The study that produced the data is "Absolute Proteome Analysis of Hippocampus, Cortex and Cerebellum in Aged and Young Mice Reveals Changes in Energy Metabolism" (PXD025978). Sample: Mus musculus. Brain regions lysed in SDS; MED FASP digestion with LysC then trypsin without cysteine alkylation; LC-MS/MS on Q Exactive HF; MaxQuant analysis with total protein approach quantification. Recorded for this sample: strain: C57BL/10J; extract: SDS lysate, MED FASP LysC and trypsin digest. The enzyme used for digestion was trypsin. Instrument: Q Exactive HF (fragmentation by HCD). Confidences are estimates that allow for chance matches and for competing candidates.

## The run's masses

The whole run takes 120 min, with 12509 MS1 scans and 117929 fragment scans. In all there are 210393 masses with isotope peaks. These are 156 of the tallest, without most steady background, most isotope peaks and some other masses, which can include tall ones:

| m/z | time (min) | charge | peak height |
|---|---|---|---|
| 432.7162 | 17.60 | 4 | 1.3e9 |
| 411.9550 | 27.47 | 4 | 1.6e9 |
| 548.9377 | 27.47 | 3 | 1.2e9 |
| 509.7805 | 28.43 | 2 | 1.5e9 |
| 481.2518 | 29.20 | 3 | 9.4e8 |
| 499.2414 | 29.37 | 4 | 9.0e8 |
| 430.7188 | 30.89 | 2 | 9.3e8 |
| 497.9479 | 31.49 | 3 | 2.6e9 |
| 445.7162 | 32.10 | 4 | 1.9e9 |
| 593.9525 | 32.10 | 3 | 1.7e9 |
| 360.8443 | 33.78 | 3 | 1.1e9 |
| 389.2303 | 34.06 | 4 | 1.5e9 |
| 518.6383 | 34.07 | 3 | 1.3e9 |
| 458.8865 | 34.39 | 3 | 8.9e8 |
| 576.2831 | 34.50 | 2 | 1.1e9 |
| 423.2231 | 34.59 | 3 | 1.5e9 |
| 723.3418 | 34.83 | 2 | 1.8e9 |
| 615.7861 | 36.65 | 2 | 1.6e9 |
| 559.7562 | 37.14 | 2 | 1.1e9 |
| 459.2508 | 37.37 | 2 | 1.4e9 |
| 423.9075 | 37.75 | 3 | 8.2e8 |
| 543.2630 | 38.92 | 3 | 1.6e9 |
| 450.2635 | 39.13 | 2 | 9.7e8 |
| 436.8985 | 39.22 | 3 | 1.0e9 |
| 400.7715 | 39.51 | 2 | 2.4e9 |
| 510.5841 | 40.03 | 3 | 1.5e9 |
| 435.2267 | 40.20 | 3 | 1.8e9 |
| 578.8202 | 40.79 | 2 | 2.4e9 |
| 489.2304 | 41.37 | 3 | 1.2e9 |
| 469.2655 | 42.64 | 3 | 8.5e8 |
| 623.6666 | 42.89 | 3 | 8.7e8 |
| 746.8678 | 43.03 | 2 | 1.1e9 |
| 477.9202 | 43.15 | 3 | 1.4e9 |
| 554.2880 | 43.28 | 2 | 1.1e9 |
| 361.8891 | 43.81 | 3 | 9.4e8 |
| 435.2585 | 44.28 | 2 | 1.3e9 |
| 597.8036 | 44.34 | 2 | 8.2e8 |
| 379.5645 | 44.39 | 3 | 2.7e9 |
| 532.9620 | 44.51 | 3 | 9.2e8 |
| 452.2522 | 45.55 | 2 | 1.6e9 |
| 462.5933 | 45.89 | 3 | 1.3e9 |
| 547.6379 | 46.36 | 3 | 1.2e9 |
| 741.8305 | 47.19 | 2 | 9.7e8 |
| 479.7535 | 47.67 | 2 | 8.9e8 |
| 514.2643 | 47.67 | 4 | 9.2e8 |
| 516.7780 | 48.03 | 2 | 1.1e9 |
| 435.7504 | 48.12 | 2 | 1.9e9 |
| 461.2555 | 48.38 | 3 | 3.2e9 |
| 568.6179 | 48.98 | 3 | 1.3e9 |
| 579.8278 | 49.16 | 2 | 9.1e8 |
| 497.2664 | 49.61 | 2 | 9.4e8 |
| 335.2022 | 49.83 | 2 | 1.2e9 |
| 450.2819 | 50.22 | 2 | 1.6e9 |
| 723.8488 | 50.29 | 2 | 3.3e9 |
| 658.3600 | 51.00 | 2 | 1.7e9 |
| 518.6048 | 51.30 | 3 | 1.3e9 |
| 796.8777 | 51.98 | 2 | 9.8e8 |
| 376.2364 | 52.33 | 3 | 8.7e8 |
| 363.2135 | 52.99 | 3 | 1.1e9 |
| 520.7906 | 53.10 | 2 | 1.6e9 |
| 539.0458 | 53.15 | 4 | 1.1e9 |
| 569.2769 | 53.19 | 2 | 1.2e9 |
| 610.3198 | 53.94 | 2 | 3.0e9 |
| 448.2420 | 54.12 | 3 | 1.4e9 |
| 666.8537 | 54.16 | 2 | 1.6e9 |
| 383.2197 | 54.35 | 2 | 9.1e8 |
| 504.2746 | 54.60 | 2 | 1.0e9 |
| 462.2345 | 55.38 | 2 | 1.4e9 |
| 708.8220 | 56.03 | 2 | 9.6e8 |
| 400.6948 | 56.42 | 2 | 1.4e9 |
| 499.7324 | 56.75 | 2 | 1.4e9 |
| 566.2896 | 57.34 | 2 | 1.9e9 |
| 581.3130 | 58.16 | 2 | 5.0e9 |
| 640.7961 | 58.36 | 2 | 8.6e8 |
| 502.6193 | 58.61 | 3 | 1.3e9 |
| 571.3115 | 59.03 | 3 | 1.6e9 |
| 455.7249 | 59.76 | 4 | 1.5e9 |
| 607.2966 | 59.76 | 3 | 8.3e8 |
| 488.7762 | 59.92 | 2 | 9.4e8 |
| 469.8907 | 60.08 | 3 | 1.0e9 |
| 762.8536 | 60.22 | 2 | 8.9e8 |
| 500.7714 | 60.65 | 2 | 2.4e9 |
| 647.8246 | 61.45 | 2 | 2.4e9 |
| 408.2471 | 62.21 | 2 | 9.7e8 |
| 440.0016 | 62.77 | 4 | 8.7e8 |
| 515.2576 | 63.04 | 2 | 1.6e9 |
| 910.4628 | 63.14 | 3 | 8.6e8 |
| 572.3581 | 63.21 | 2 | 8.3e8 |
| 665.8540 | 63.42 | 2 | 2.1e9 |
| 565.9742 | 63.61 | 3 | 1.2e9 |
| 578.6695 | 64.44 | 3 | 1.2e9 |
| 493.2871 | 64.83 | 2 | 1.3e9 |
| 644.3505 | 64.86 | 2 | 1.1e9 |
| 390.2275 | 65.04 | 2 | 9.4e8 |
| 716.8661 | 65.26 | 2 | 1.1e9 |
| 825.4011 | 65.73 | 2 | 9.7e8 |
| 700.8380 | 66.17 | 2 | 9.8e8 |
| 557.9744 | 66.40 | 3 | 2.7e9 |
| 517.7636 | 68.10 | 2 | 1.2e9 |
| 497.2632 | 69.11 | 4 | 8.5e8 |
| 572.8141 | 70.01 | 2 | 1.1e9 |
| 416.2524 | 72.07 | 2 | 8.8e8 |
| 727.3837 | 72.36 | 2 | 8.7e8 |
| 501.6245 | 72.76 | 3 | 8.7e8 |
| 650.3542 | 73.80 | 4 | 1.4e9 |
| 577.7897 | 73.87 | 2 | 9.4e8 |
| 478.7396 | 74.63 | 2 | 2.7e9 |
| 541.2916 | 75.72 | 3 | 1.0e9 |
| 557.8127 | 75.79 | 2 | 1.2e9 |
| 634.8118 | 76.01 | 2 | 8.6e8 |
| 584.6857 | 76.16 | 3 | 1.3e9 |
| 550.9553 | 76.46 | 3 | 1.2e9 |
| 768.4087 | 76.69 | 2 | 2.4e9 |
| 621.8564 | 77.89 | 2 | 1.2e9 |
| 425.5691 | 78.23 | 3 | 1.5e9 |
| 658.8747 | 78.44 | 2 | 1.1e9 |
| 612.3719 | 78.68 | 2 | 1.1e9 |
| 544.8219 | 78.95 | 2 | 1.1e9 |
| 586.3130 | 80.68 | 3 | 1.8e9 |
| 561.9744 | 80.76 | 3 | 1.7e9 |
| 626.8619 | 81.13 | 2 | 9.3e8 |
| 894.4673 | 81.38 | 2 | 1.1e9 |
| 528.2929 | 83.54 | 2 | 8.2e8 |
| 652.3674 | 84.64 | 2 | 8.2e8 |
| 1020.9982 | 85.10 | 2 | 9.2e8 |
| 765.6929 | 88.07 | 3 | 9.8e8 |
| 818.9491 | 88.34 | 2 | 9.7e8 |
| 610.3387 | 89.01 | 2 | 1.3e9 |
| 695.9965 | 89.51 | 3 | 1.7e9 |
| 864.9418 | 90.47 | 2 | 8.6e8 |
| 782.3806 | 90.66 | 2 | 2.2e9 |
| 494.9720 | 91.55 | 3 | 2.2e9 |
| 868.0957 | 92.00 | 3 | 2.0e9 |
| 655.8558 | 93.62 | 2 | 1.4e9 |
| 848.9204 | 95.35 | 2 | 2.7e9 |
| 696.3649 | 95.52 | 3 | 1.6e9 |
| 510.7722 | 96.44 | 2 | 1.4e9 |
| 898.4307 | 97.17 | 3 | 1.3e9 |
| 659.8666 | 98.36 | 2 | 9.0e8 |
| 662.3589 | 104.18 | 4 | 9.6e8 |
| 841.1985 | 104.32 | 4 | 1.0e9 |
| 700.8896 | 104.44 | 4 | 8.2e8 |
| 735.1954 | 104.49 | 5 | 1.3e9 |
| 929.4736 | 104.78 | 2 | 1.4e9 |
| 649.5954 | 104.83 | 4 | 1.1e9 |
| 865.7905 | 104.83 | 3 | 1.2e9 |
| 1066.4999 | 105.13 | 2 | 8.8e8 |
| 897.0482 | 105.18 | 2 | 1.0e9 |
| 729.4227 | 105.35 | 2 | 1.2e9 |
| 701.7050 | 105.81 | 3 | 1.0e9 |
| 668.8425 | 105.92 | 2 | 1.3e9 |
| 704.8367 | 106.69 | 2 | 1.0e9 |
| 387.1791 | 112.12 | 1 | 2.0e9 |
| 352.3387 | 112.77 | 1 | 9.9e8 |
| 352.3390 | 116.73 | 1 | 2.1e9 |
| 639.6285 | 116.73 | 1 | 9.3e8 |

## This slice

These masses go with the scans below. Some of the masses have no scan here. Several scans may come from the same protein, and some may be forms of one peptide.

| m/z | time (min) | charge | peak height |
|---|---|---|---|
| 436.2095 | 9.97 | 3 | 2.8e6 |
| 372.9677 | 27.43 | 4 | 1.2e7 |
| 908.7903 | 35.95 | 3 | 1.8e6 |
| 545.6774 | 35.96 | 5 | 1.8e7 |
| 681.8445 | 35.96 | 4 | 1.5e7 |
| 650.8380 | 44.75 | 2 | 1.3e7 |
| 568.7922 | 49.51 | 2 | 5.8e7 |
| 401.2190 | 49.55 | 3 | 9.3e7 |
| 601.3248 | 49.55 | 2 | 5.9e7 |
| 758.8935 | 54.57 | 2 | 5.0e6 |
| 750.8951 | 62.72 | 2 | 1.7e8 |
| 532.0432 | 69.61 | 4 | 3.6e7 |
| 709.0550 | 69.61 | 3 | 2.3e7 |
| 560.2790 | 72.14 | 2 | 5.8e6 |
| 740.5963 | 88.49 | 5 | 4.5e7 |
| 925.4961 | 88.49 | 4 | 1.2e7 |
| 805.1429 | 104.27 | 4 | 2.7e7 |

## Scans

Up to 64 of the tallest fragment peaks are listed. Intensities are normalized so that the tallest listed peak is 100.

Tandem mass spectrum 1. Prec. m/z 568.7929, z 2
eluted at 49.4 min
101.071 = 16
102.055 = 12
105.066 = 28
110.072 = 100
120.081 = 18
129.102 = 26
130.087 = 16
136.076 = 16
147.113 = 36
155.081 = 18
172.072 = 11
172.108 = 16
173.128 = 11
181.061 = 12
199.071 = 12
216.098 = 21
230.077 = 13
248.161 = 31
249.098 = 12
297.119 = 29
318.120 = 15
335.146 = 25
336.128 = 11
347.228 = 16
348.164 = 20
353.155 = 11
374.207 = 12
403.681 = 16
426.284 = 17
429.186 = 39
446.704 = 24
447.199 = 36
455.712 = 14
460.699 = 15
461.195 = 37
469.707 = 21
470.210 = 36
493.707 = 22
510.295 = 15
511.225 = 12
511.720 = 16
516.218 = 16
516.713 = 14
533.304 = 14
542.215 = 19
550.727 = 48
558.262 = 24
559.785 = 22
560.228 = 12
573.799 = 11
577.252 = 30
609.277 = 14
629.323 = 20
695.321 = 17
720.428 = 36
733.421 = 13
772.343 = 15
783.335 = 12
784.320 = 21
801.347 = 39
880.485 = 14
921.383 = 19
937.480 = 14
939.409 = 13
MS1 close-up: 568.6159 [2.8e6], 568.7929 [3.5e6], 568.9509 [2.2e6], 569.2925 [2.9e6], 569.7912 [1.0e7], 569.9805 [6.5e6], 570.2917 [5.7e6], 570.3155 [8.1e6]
Explained peaks:
- y6, 720.428
- y1, 147.113
- y2, 248.161
- b3-NH3, 297.119
- y1-H2O, 129.102
- prec-H2O(2+), 559.785
- Imm-Y, 136.076
- a1, 101.071
- y1-NH3, 130.087
- y3, 347.228
- a2, 172.108
- b7-H2O, 772.343
- y4, 510.295
- b6-H2O, 609.277
- y8, 937.480
- internal PLY, 374.207
Candidates:
#1 QANCPLYVTK - almost certain, 99%
Source protein: Dihydropyrimidinase-related protein 4 (Dpysl4, O35098)

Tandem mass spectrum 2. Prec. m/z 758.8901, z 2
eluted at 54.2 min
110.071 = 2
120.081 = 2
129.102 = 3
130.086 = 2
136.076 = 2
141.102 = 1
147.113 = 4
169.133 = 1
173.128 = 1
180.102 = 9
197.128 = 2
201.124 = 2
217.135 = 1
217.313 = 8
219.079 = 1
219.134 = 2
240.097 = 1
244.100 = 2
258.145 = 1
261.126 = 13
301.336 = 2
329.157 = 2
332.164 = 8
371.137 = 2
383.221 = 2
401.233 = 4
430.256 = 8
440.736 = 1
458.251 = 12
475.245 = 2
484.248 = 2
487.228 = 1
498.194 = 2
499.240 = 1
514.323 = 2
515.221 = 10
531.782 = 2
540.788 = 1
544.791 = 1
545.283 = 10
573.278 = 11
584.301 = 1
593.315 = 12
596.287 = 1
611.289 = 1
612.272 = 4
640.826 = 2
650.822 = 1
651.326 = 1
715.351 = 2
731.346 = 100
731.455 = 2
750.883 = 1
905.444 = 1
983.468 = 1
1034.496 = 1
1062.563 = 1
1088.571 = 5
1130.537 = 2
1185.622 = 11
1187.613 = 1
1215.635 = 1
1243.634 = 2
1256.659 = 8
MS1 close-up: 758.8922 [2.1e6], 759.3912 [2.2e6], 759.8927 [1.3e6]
Explained peaks:
- b2, 261.126
- y12(2+), 593.315
- y12, 1185.622
- b3, 332.164
- y13, 1256.659
- y11, 1088.571
- b13-H2O(2+), 640.826
- y2-H2O, 201.124
- b2-CH4SO, 197.128
- y2, 219.134
- y11(2+), 544.791
Candidates:
#1 IM(ox)APPGGRSNITSLS - highly likely, 90%
Source protein: Dihydropyrimidinase-related protein 4 (Dpysl4, O35098)

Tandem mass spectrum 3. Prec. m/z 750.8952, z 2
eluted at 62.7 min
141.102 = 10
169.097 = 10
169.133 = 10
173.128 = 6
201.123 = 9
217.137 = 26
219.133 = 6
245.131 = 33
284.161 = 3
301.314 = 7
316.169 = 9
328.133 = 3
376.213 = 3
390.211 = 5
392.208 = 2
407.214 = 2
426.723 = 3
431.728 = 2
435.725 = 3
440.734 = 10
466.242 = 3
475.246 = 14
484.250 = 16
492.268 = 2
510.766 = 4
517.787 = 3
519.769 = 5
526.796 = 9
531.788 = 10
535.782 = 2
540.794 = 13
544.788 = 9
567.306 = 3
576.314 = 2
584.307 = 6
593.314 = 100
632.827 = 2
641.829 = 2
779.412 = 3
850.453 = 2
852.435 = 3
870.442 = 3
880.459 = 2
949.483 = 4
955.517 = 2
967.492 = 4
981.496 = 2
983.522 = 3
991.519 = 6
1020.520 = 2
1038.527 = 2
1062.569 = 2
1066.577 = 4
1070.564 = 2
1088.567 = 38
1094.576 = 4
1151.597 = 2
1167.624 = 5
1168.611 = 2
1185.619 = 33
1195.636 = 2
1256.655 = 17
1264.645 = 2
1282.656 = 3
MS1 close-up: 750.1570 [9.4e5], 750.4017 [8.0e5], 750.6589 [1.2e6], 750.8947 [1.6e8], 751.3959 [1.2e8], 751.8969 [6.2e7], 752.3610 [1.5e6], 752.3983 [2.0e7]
Relative to scan 2, this peptide measures about 15.99 Da lighter. The peaks in common include that scan's y2, y11, y11(2+), y12, y12(2+) and y13. Shifted by that mass: that scan's b2 to 245.131, b3 to 316.169.
Explained peaks:
- y12(2+), 593.314
- y11, 1088.567
- y12, 1185.619
- b2, 245.131
- a2, 217.137
- y13, 1256.655
- internal AP-CO, 141.102
- internal AP, 169.097
- b3, 316.169
- y2-H2O, 201.123
- y11(2+), 544.788
- y12-H2O(2+), 584.307
- y2, 219.133
- y10, 991.519
- y12-H2O, 1167.624
- b11, 1094.576
- a11, 1066.577
- b13, 1282.656
- y11-H2O, 1070.564
- b13-H2O(2+), 632.827
- b12, 1195.636
- b13-H2O, 1264.645
- b5-H2O, 492.268
- b13(2+), 641.829
- b10, 981.496
- y11-H2O(2+), 535.782
- y4, 407.214
Candidates:
#1 IMAPPGGRSNITSLS - almost certain, 99%
Source protein: Dihydropyrimidinase-related protein 4 (Dpysl4, O35098)

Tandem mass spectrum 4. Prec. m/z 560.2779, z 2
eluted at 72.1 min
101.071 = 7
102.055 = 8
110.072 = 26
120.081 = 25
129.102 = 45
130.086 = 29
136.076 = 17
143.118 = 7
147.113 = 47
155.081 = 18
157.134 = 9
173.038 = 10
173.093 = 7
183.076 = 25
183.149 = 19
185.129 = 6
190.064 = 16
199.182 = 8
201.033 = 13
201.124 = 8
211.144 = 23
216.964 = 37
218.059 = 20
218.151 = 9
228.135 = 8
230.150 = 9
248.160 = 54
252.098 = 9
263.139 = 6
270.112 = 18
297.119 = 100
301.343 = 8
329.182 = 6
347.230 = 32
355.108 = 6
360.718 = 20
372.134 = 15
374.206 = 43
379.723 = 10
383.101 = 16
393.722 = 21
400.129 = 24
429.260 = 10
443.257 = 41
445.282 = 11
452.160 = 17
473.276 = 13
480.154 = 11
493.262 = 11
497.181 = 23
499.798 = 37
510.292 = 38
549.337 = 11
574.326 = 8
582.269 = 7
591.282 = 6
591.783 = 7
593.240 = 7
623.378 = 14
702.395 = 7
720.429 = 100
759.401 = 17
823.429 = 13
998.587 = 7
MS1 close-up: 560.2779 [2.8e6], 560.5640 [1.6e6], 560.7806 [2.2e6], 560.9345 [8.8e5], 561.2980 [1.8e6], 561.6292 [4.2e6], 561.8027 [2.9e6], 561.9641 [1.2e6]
Relative to scan 1, this peptide measures about 17.03 Da lighter. Shared peaks include scan 1's y1, y2, y3, y4 and y6.
Explained peaks:
- y6, 720.429
- b3, 297.119
- y2, 248.160
- y1, 147.113
- y1-H2O, 129.102
- internal PLY, 374.206
- y4, 510.292
- y3, 347.230
- y1-NH3, 130.086
- b2, 183.076
- b4, 400.129
- b5, 497.181
- internal PL, 211.144
- internal NC, 218.059
- y6(2+), 360.718
- internal PL-CO, 183.149
- a2, 155.081
- Imm-Y, 136.076
- b4-NH3, 383.101
- internal NC-CO, 190.064
- a4, 372.134
- y5, 623.378
- internal PLYV, 473.276
- y4-NH3, 493.262
- b5-NH3, 480.154
- y2-H2O, 230.150
- internal VT, 201.124
- internal PLYVT, 574.326
- b6-NH3, 593.240
- Imm-Q, 101.071
- internal YV, 263.139
Candidates:
#1 (pyro)-QANCPLYVTK - almost certain, 99%
Source protein: Dihydropyrimidinase-related protein 4 (Dpysl4, O35098)

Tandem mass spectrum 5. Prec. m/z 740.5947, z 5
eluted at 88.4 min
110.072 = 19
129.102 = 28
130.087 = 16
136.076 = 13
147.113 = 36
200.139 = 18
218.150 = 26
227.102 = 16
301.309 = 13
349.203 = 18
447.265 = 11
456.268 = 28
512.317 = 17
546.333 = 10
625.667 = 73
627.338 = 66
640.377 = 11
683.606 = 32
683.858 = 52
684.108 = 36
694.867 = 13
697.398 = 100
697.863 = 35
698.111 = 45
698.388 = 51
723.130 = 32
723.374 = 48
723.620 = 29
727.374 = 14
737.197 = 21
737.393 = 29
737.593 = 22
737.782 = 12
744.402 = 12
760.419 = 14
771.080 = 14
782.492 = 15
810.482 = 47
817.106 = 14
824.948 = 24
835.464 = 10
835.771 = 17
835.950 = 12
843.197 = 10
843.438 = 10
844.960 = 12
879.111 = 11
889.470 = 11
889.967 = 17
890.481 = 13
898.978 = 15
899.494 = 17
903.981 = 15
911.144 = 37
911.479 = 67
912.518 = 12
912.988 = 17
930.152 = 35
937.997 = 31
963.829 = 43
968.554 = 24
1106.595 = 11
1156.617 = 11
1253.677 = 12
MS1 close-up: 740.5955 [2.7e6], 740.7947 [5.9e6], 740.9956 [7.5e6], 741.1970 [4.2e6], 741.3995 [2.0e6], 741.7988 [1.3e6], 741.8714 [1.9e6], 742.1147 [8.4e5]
Explained peaks:
- b6, 697.398
- y17(3+), 625.667
- y25(3+) 13C, 911.479
- b7, 810.482
- y27(3+), 963.829
- y25(3+), 911.144
- y1, 147.113
- y26(3+), 930.152
- y17(2+), 937.997
- prec-NH3(5+) 13C, 737.393
- b8(2+), 456.268
- y1-H2O, 129.102
- y2, 218.150
- y15(2+), 824.948
- b9, 968.554
- prec-NH3(5+) 13C2, 737.593
- prec-NH3(5+), 737.197
- Imm-H, 110.072
- y2-H2O, 200.139
- b6(2+), 349.203
- y16(2+) 13C, 889.967
- b17(2+), 912.988
- b4, 512.317
- y23(3+), 835.771
- y1-NH3, 130.087
- internal PE, 227.102
- a7, 782.492
- b17-H2O(2+), 903.981
- y21(3+), 771.080
- b20(3+), 727.374
- Imm-Y, 136.076
- b13(2+), 694.867
- b14(2+), 744.402
- b16-NH3(2+), 835.950
- b5, 640.377
- y16(2+), 889.470
- b8-H2O(2+), 447.265
- y10(2+), 546.333
Candidates:
#1 RLLEQGITGPEGHVLSHPEEVEAEAVYRAVTIAK - highly likely, 90%
Source protein: Dihydropyrimidinase-related protein 4 (Dpysl4, O35098)

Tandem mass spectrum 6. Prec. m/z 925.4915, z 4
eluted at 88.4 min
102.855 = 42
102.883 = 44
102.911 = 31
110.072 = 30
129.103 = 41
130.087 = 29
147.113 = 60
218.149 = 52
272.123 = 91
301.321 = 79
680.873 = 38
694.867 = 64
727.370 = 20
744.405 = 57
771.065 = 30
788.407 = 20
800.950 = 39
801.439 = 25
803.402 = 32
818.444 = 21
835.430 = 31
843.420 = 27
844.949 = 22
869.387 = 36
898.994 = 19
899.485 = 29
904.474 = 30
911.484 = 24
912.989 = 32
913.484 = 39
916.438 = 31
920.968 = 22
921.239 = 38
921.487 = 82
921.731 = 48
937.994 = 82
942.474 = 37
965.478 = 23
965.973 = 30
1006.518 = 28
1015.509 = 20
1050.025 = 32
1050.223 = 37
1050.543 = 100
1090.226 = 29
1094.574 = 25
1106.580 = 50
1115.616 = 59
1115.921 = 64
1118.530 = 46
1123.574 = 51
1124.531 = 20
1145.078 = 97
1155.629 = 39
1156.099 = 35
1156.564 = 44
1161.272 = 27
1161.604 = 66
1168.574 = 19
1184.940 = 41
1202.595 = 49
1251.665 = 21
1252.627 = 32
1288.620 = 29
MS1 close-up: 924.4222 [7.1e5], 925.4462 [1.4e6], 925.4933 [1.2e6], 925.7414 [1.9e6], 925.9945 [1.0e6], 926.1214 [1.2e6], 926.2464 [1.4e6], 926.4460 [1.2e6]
Same neutral mass as scan 5, at another charge and at about the same time. Shared peaks include that scan's b13(2+), b14(2+), b17(2+), b20(3+), y1, y2 and y17(2+).
Explained peaks:
- internal AEA, 272.123
- prec-NH3(4+) 13C, 921.487
- y17(2+), 937.994
- b32(3+) 13C, 1161.604
- b13(2+), 694.867
- y1, 147.113
- b14(2+), 744.405
- y2, 218.149
- b31(3+), 1123.574
- y20(2+), 1106.580
- prec-NH3(4+) 13C2, 921.731
- y1-H2O, 129.103
- b33(3+), 1184.940
- b15(2+), 800.950
- b17(2+) 13C, 913.484
- prec-NH3(4+), 921.239
- y21(2+), 1156.099
- y19(2+), 1050.025
- b22(3+), 803.402
- b17(2+), 912.989
- Imm-H, 110.072
- b17-NH3(2+), 904.474
- y1-NH3, 130.087
- y18(2+), 1006.518
- b32(3+), 1161.272
- b12, 1251.665
- b20(3+), 727.370
Candidates:
#1 RLLEQGITGPEGHVLSHPEEVEAEAVYRAVTIAK - highly likely, 90%
Source protein: Dihydropyrimidinase-related protein 4 (Dpysl4, O35098)

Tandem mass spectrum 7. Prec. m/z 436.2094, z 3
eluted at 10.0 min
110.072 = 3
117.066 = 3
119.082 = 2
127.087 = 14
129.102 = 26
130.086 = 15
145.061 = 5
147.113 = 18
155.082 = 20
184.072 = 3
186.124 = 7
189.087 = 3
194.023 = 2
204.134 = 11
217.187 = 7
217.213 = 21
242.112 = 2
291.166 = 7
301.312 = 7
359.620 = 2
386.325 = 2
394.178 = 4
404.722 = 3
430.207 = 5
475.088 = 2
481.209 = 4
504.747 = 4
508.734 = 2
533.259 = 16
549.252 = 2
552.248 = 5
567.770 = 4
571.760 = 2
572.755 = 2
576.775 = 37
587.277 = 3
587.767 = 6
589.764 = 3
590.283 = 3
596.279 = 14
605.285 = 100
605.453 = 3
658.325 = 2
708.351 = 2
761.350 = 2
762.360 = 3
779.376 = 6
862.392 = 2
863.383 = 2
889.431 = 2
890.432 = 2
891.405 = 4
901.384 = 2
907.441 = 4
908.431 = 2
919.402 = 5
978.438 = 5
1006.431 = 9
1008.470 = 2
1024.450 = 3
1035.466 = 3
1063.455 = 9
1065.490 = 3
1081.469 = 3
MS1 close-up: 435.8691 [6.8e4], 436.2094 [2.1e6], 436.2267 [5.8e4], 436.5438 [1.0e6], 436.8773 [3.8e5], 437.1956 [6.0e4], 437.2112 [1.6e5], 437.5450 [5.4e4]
Explained peaks:
- y13(2+), 605.285
- y12(2+), 576.775
- y1-H2O, 129.102
- b2, 155.082
- y1, 147.113
- y11(2+), 533.259
- y1-NH3, 130.086
- a2, 127.087
- y13-H2O(2+), 596.279
- y2, 204.134
- y3, 291.166
- y2-H2O, 186.124
- y8, 779.376
- y6, 552.248
- prec-H2O(3+), 430.207
- internal GS, 145.061
- y9, 907.441
- y12-H2O(2+), 567.770
- y10(2+), 504.747
- y4, 394.178
- y5, 481.209
- y11, 1065.490
- internal GS-CO, 117.066
- y8-NH3, 762.360
- b13-H2O(2+), 571.760
- y10, 1008.470
- b3, 242.112
- y9-NH3, 890.432
- y9-H2O, 889.431
- y7, 708.351
- b11(2+), 508.734
Candidates:
#1 PGSGTQARASCSGK - almost certain, 99%
Source protein: Dihydropyrimidinase-related protein 4 (Dpysl4, O35098)

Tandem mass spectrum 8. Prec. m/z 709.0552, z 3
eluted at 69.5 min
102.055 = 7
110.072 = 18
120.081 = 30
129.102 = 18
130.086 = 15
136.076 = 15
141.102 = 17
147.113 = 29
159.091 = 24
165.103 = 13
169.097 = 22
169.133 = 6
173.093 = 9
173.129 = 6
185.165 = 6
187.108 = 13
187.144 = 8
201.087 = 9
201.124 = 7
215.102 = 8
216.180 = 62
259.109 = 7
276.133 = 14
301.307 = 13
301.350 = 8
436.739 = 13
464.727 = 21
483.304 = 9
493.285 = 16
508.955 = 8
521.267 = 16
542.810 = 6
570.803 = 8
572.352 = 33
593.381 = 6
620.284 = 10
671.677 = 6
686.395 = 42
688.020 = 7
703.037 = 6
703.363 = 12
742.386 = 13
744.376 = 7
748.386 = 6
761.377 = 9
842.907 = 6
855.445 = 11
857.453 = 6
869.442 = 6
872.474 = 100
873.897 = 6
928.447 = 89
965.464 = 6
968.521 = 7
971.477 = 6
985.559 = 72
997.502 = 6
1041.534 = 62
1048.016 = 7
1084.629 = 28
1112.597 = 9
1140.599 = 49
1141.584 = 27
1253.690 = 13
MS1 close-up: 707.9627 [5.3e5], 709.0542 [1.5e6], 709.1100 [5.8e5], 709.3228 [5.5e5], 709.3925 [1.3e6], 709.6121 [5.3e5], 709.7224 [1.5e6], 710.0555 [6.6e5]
Explained peaks:
- y7, 872.474
- b10, 928.447
- y8, 985.559
- b11, 1041.534
- b12, 1140.599
- y6, 686.395
- y5, 572.352
- y1, 147.113
- y9, 1084.629
- Imm-W, 159.091
- b10(2+), 464.727
- y1-H2O, 129.102
- b11(2+), 521.267
- y8(2+), 493.285
- y1-NH3, 130.086
- b8, 742.386
- b13, 1253.690
- y7(2+), 436.739
- y7-NH3, 855.445
- b5, 483.304
- internal AT, 173.093
- b12(2+), 570.803
- y8-NH3, 968.521
- y9(2+), 542.810
Candidates:
#1 GRVAVGSDADLVIWNPRATK - highly likely, 90%
Source protein: Dihydropyrimidinase-related protein 4 (Dpysl4, O35098)

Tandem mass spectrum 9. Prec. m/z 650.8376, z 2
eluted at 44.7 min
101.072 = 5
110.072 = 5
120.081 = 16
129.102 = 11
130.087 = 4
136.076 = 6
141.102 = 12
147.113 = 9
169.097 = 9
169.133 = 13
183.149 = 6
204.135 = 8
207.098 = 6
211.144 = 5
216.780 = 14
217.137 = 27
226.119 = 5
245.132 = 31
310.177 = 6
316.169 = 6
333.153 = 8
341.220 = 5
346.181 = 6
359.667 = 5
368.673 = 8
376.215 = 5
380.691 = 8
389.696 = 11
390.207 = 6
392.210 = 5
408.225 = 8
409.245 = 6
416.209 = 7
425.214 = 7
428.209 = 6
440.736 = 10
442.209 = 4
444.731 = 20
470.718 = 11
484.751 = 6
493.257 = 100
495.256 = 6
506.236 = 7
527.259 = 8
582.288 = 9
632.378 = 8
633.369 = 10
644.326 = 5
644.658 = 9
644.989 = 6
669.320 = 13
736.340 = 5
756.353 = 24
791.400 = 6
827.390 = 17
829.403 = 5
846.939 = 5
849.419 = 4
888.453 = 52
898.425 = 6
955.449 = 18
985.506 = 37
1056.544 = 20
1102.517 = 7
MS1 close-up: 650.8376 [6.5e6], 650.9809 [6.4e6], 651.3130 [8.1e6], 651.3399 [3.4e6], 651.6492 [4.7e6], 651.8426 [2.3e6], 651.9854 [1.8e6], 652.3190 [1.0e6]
Relative to scan 3, this peptide measures about 200.12 Da lighter. Recurring here: that scan's b2 and b3. Moved by the same mass, divided by the ion's charge: that scan's y4 to 207.098 (y2 here), y10 to 791.400 (y8 here), y11 to 888.453 (y9 here), y11(2+) to 444.731 (y9(2+) here), y12 to 985.506 (y10 here).
Explained peaks:
- y10(2+), 493.257
- y9, 888.453
- y10, 985.506
- b2, 245.132
- a2, 217.137
- y11, 1056.544
- y9(2+), 444.731
- internal AP-CO, 141.102
- internal AP, 169.097
- y4-H2O, 416.209
- b3, 316.169
- y2, 207.098
- y8, 791.400
Candidates:
#1 IMAPPGGRSNITS - highly likely, 85%
Source protein: Dihydropyrimidinase-related protein 4 (Dpysl4, O35098)

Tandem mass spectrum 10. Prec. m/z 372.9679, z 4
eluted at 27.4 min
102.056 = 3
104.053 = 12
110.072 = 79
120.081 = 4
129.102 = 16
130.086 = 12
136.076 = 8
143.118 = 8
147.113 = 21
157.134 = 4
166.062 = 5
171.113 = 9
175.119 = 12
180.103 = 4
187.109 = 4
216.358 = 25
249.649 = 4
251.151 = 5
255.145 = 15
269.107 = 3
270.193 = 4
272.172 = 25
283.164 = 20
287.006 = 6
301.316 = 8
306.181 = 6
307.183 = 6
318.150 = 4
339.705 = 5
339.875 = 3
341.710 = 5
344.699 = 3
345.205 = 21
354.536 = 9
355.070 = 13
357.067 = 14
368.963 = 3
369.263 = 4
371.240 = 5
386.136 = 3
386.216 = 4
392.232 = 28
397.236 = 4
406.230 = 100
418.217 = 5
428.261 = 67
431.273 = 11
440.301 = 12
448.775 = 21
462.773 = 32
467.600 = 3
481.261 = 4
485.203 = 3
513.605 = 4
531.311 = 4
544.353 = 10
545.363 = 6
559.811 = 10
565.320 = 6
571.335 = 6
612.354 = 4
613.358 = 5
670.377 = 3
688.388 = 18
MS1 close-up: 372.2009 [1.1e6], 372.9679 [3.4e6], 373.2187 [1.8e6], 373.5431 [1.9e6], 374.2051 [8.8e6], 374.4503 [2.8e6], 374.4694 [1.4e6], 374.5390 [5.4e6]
Explained peaks:
- b7(2+), 406.230
- Imm-H, 110.072
- y4, 428.261
- b8(2+), 462.773
- y2, 272.172
- y5(2+), 283.164
- y2-NH3, 255.145
- y1, 175.119
- b10(2+), 559.811
- b9(3+), 354.536
- y5, 565.320
- y6(2+), 339.705
- b6(2+), 341.710
- y3, 371.240
- internal IH, 251.151
- b4(2+), 249.649
- b4-NH3, 481.261
- Imm-E, 102.056
Candidates:
#1 ARNRLAEIHGVPR - almost certain, 99%
Source protein: Dihydropyrimidinase-related protein 4 (Dpysl4, O35098)
Probable co-eluting peptide: RIVAMIARGK/3 at m/z 372.23, with y1 147.113, b2 270.193, b3 369.263, y4 431.273, b4 440.301, y5 544.353, b5 571.335

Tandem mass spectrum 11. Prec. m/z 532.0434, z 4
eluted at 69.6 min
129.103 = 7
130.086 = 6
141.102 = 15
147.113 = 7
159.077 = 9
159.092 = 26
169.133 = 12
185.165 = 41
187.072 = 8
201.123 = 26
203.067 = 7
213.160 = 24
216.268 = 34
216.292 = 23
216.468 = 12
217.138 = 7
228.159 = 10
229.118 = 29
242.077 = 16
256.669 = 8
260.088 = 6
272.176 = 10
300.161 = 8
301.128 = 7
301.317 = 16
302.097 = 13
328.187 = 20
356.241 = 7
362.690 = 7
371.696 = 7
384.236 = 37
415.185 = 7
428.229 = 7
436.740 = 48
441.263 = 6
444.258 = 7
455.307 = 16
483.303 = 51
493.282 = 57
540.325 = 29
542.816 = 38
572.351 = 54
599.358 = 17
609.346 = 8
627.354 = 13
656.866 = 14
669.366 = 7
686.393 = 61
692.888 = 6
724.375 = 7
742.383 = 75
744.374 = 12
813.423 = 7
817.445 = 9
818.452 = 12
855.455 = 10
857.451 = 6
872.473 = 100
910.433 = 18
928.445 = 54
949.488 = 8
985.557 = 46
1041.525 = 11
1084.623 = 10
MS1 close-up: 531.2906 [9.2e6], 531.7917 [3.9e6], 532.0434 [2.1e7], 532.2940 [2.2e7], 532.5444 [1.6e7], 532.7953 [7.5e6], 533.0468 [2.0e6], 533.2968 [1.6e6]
The same neutral mass as scan 8, in a different charge state and at about the same time. The peaks in common include that scan's y5, y6, y7, y7(2+), y8, y8(2+), y9 and y9(2+).
Explained peaks:
- y7, 872.473
- b8, 742.383
- y6, 686.393
- y8(2+), 493.282
- y5, 572.351
- b10, 928.445
- b5, 483.303
- y7(2+), 436.740
- y8, 985.557
- internal LV-CO, 185.165
- y9(2+), 542.816
- b4, 384.236
- b6, 540.325
- internal DL, 229.118
- internal DL-CO, 201.123
- Imm-W, 159.092
- internal LV, 213.160
- internal DLV, 328.187
- b10-H2O, 910.433
- y10(2+), 599.358
- a5, 455.307
- internal GSD-H2O, 242.077
- y11(2+), 656.866
- b7, 627.354
- internal DAD, 302.097
- b11, 1041.525
- y9, 1084.623
- internal DA-CO, 159.077
- internal DA, 187.072
- b7-H2O, 609.346
- a4, 356.241
- y1, 147.113
- internal DADL, 415.185
- y6-NH3, 669.366
- b8(2+), 371.696
- b8-H2O(2+), 362.690
- b9, 813.423
- internal SD, 203.067
- internal WN, 301.128
- y7-NH3(2+), 428.229
- b8-H2O, 724.375
- y1-H2O, 129.103
- y1-NH3, 130.086
- internal GSD, 260.088
Candidates:
#1 GRVAVGSDADLVIWNPRATK - almost certain, 99%
Source protein: Dihydropyrimidinase-related protein 4 (Dpysl4, O35098)

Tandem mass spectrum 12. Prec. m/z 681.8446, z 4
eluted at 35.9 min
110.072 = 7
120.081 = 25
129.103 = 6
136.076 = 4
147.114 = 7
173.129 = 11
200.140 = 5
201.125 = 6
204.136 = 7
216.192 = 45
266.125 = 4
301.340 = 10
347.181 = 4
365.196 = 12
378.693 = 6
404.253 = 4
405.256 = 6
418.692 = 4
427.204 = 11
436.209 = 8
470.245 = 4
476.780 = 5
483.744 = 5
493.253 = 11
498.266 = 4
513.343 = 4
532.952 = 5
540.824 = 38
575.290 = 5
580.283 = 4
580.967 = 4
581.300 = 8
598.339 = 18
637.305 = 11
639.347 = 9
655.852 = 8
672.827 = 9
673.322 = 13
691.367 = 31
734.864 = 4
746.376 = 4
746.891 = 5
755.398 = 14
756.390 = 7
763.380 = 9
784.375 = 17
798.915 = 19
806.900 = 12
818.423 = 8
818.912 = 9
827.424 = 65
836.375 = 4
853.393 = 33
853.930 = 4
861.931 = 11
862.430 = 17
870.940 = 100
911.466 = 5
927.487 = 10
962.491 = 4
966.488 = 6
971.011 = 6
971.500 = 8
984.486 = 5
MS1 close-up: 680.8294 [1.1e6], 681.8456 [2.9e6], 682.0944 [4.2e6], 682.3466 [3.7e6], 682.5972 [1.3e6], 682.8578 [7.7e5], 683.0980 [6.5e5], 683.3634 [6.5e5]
Explained peaks:
- y16(2+), 870.940
- y15(2+), 827.424
- y9(2+), 540.824
- b8-H2O, 853.393
- y12(2+), 691.367
- Imm-F, 120.081
- y14(2+), 798.915
- y10(2+), 598.339
- b7, 784.375
- y16-NH3(2+), 862.430
- y13(2+), 755.398
- b3, 365.196
- internal SL-CO, 173.129
- b6, 637.305
- y16-H2O(2+), 861.931
- b4, 493.253
- b8-H2O(2+), 427.204
- y17(2+), 927.487
- y15-NH3(2+), 818.912
- y11(2+), 655.852
- y16(3+) 13C, 581.300
- b8(2+), 436.209
- y15-H2O(2+), 818.423
- y1, 147.114
- Imm-H, 110.072
- b9-H2O, 966.488
- y18(2+), 971.011
- y1-H2O, 129.103
- internal SL, 201.125
- y13-NH3(2+), 746.891
- b9, 984.486
- a2, 200.140
- b9-H2O(2+), 483.744
- y14(3+), 532.952
- b3-H2O, 347.181
- b5, 580.283
- y16(3+), 580.967
- y18-NH3(2+), 962.491
- internal HQ, 266.125
Candidates:
#1 NLHQSGFSLSGSQADDHIARRTAQK - almost certain, 99%
Source protein: Dihydropyrimidinase-related protein 4 (Dpysl4, O35098)

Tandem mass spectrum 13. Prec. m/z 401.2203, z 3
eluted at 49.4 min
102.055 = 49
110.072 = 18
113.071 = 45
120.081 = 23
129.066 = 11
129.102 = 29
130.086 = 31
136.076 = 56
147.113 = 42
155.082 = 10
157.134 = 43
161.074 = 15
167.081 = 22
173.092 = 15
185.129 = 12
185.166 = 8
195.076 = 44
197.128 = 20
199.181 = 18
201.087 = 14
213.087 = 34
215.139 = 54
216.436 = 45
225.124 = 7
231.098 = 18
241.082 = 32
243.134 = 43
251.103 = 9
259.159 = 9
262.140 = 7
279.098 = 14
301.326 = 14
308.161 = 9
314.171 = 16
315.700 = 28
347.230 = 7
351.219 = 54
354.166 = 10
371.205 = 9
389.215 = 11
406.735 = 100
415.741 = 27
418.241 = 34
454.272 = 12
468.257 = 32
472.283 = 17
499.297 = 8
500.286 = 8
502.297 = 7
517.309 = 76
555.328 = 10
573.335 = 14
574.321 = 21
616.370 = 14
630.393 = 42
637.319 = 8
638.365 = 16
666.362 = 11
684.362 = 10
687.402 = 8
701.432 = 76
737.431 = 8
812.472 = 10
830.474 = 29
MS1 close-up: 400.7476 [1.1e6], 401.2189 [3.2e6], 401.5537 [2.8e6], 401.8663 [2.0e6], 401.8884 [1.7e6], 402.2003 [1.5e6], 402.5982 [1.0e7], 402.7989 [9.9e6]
Explained peaks:
- y7-H2O(2+), 406.735
- y6, 701.432
- y4, 517.309
- y6(2+), 351.219
- internal EL-CO, 215.139
- a1, 102.055
- internal EL, 243.134
- internal AL-CO, 157.134
- y1, 147.113
- y5, 630.393
- y3, 418.241
- b2-H2O, 241.082
- y1-NH3, 130.086
- y7, 830.474
- y1-H2O, 129.102
- y5(2+), 315.700
- y7(2+), 415.741
- a2, 231.098
- y8(2+), 472.283
- internal LEA, 314.171
- internal EA-CO, 173.092
- internal EA, 201.087
- internal AL, 185.129
- b3-H2O, 354.166
- internal VRD, 371.205
- y4(2+), 259.159
- y4-NH3, 500.286
- y4-H2O, 499.297
- y2, 262.140
- internal EL-H2O, 225.124
Candidates:
#1 EELEALVRDK - almost certain, 99%
Source protein: Dihydropyrimidinase-related protein 4 (Dpysl4, O35098)

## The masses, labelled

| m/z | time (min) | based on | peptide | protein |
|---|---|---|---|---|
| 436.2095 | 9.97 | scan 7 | PGSGTQARASCSGK | Dpysl4 |
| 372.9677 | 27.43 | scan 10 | ARNRLAEIHGVPR | Dpysl4 |
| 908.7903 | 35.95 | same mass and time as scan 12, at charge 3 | NLHQSGFSLSGSQADDHIARRTAQK | Dpysl4 |
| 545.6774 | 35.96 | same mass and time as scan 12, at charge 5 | NLHQSGFSLSGSQADDHIARRTAQK | Dpysl4 |
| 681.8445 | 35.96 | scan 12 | NLHQSGFSLSGSQADDHIARRTAQK | Dpysl4 |
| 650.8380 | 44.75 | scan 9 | IMAPPGGRSNITS | Dpysl4 |
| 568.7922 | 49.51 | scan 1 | QANCPLYVTK | Dpysl4 |
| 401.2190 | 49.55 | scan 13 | EELEALVRDK | Dpysl4 |
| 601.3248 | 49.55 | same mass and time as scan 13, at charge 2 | EELEALVRDK | Dpysl4 |
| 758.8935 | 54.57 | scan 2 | IM(ox)APPGGRSNITSLS | Dpysl4 |
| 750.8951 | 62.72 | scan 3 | IMAPPGGRSNITSLS | Dpysl4 |
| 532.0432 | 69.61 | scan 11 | GRVAVGSDADLVIWNPRATK | Dpysl4 |
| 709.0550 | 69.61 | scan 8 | GRVAVGSDADLVIWNPRATK | Dpysl4 |
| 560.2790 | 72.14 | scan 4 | (pyro)-QANCPLYVTK | Dpysl4 |
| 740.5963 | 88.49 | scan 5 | RLLEQGITGPEGHVLSHPEEVEAEAVYRAVTIAK | Dpysl4 |
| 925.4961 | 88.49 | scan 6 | RLLEQGITGPEGHVLSHPEEVEAEAVYRAVTIAK | Dpysl4 |
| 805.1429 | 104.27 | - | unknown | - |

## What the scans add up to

- Scans 1, 2, 3, 4, 5, 6, 7, 8, 9, 10, 11, 12 and 13: 9 peptides of Dihydropyrimidinase-related protein 4 (Dpysl4, O35098). These scans cover residues 150-159, 211-254, 399-418, 484-496, 512-525 and 533-572 of its 572 residues.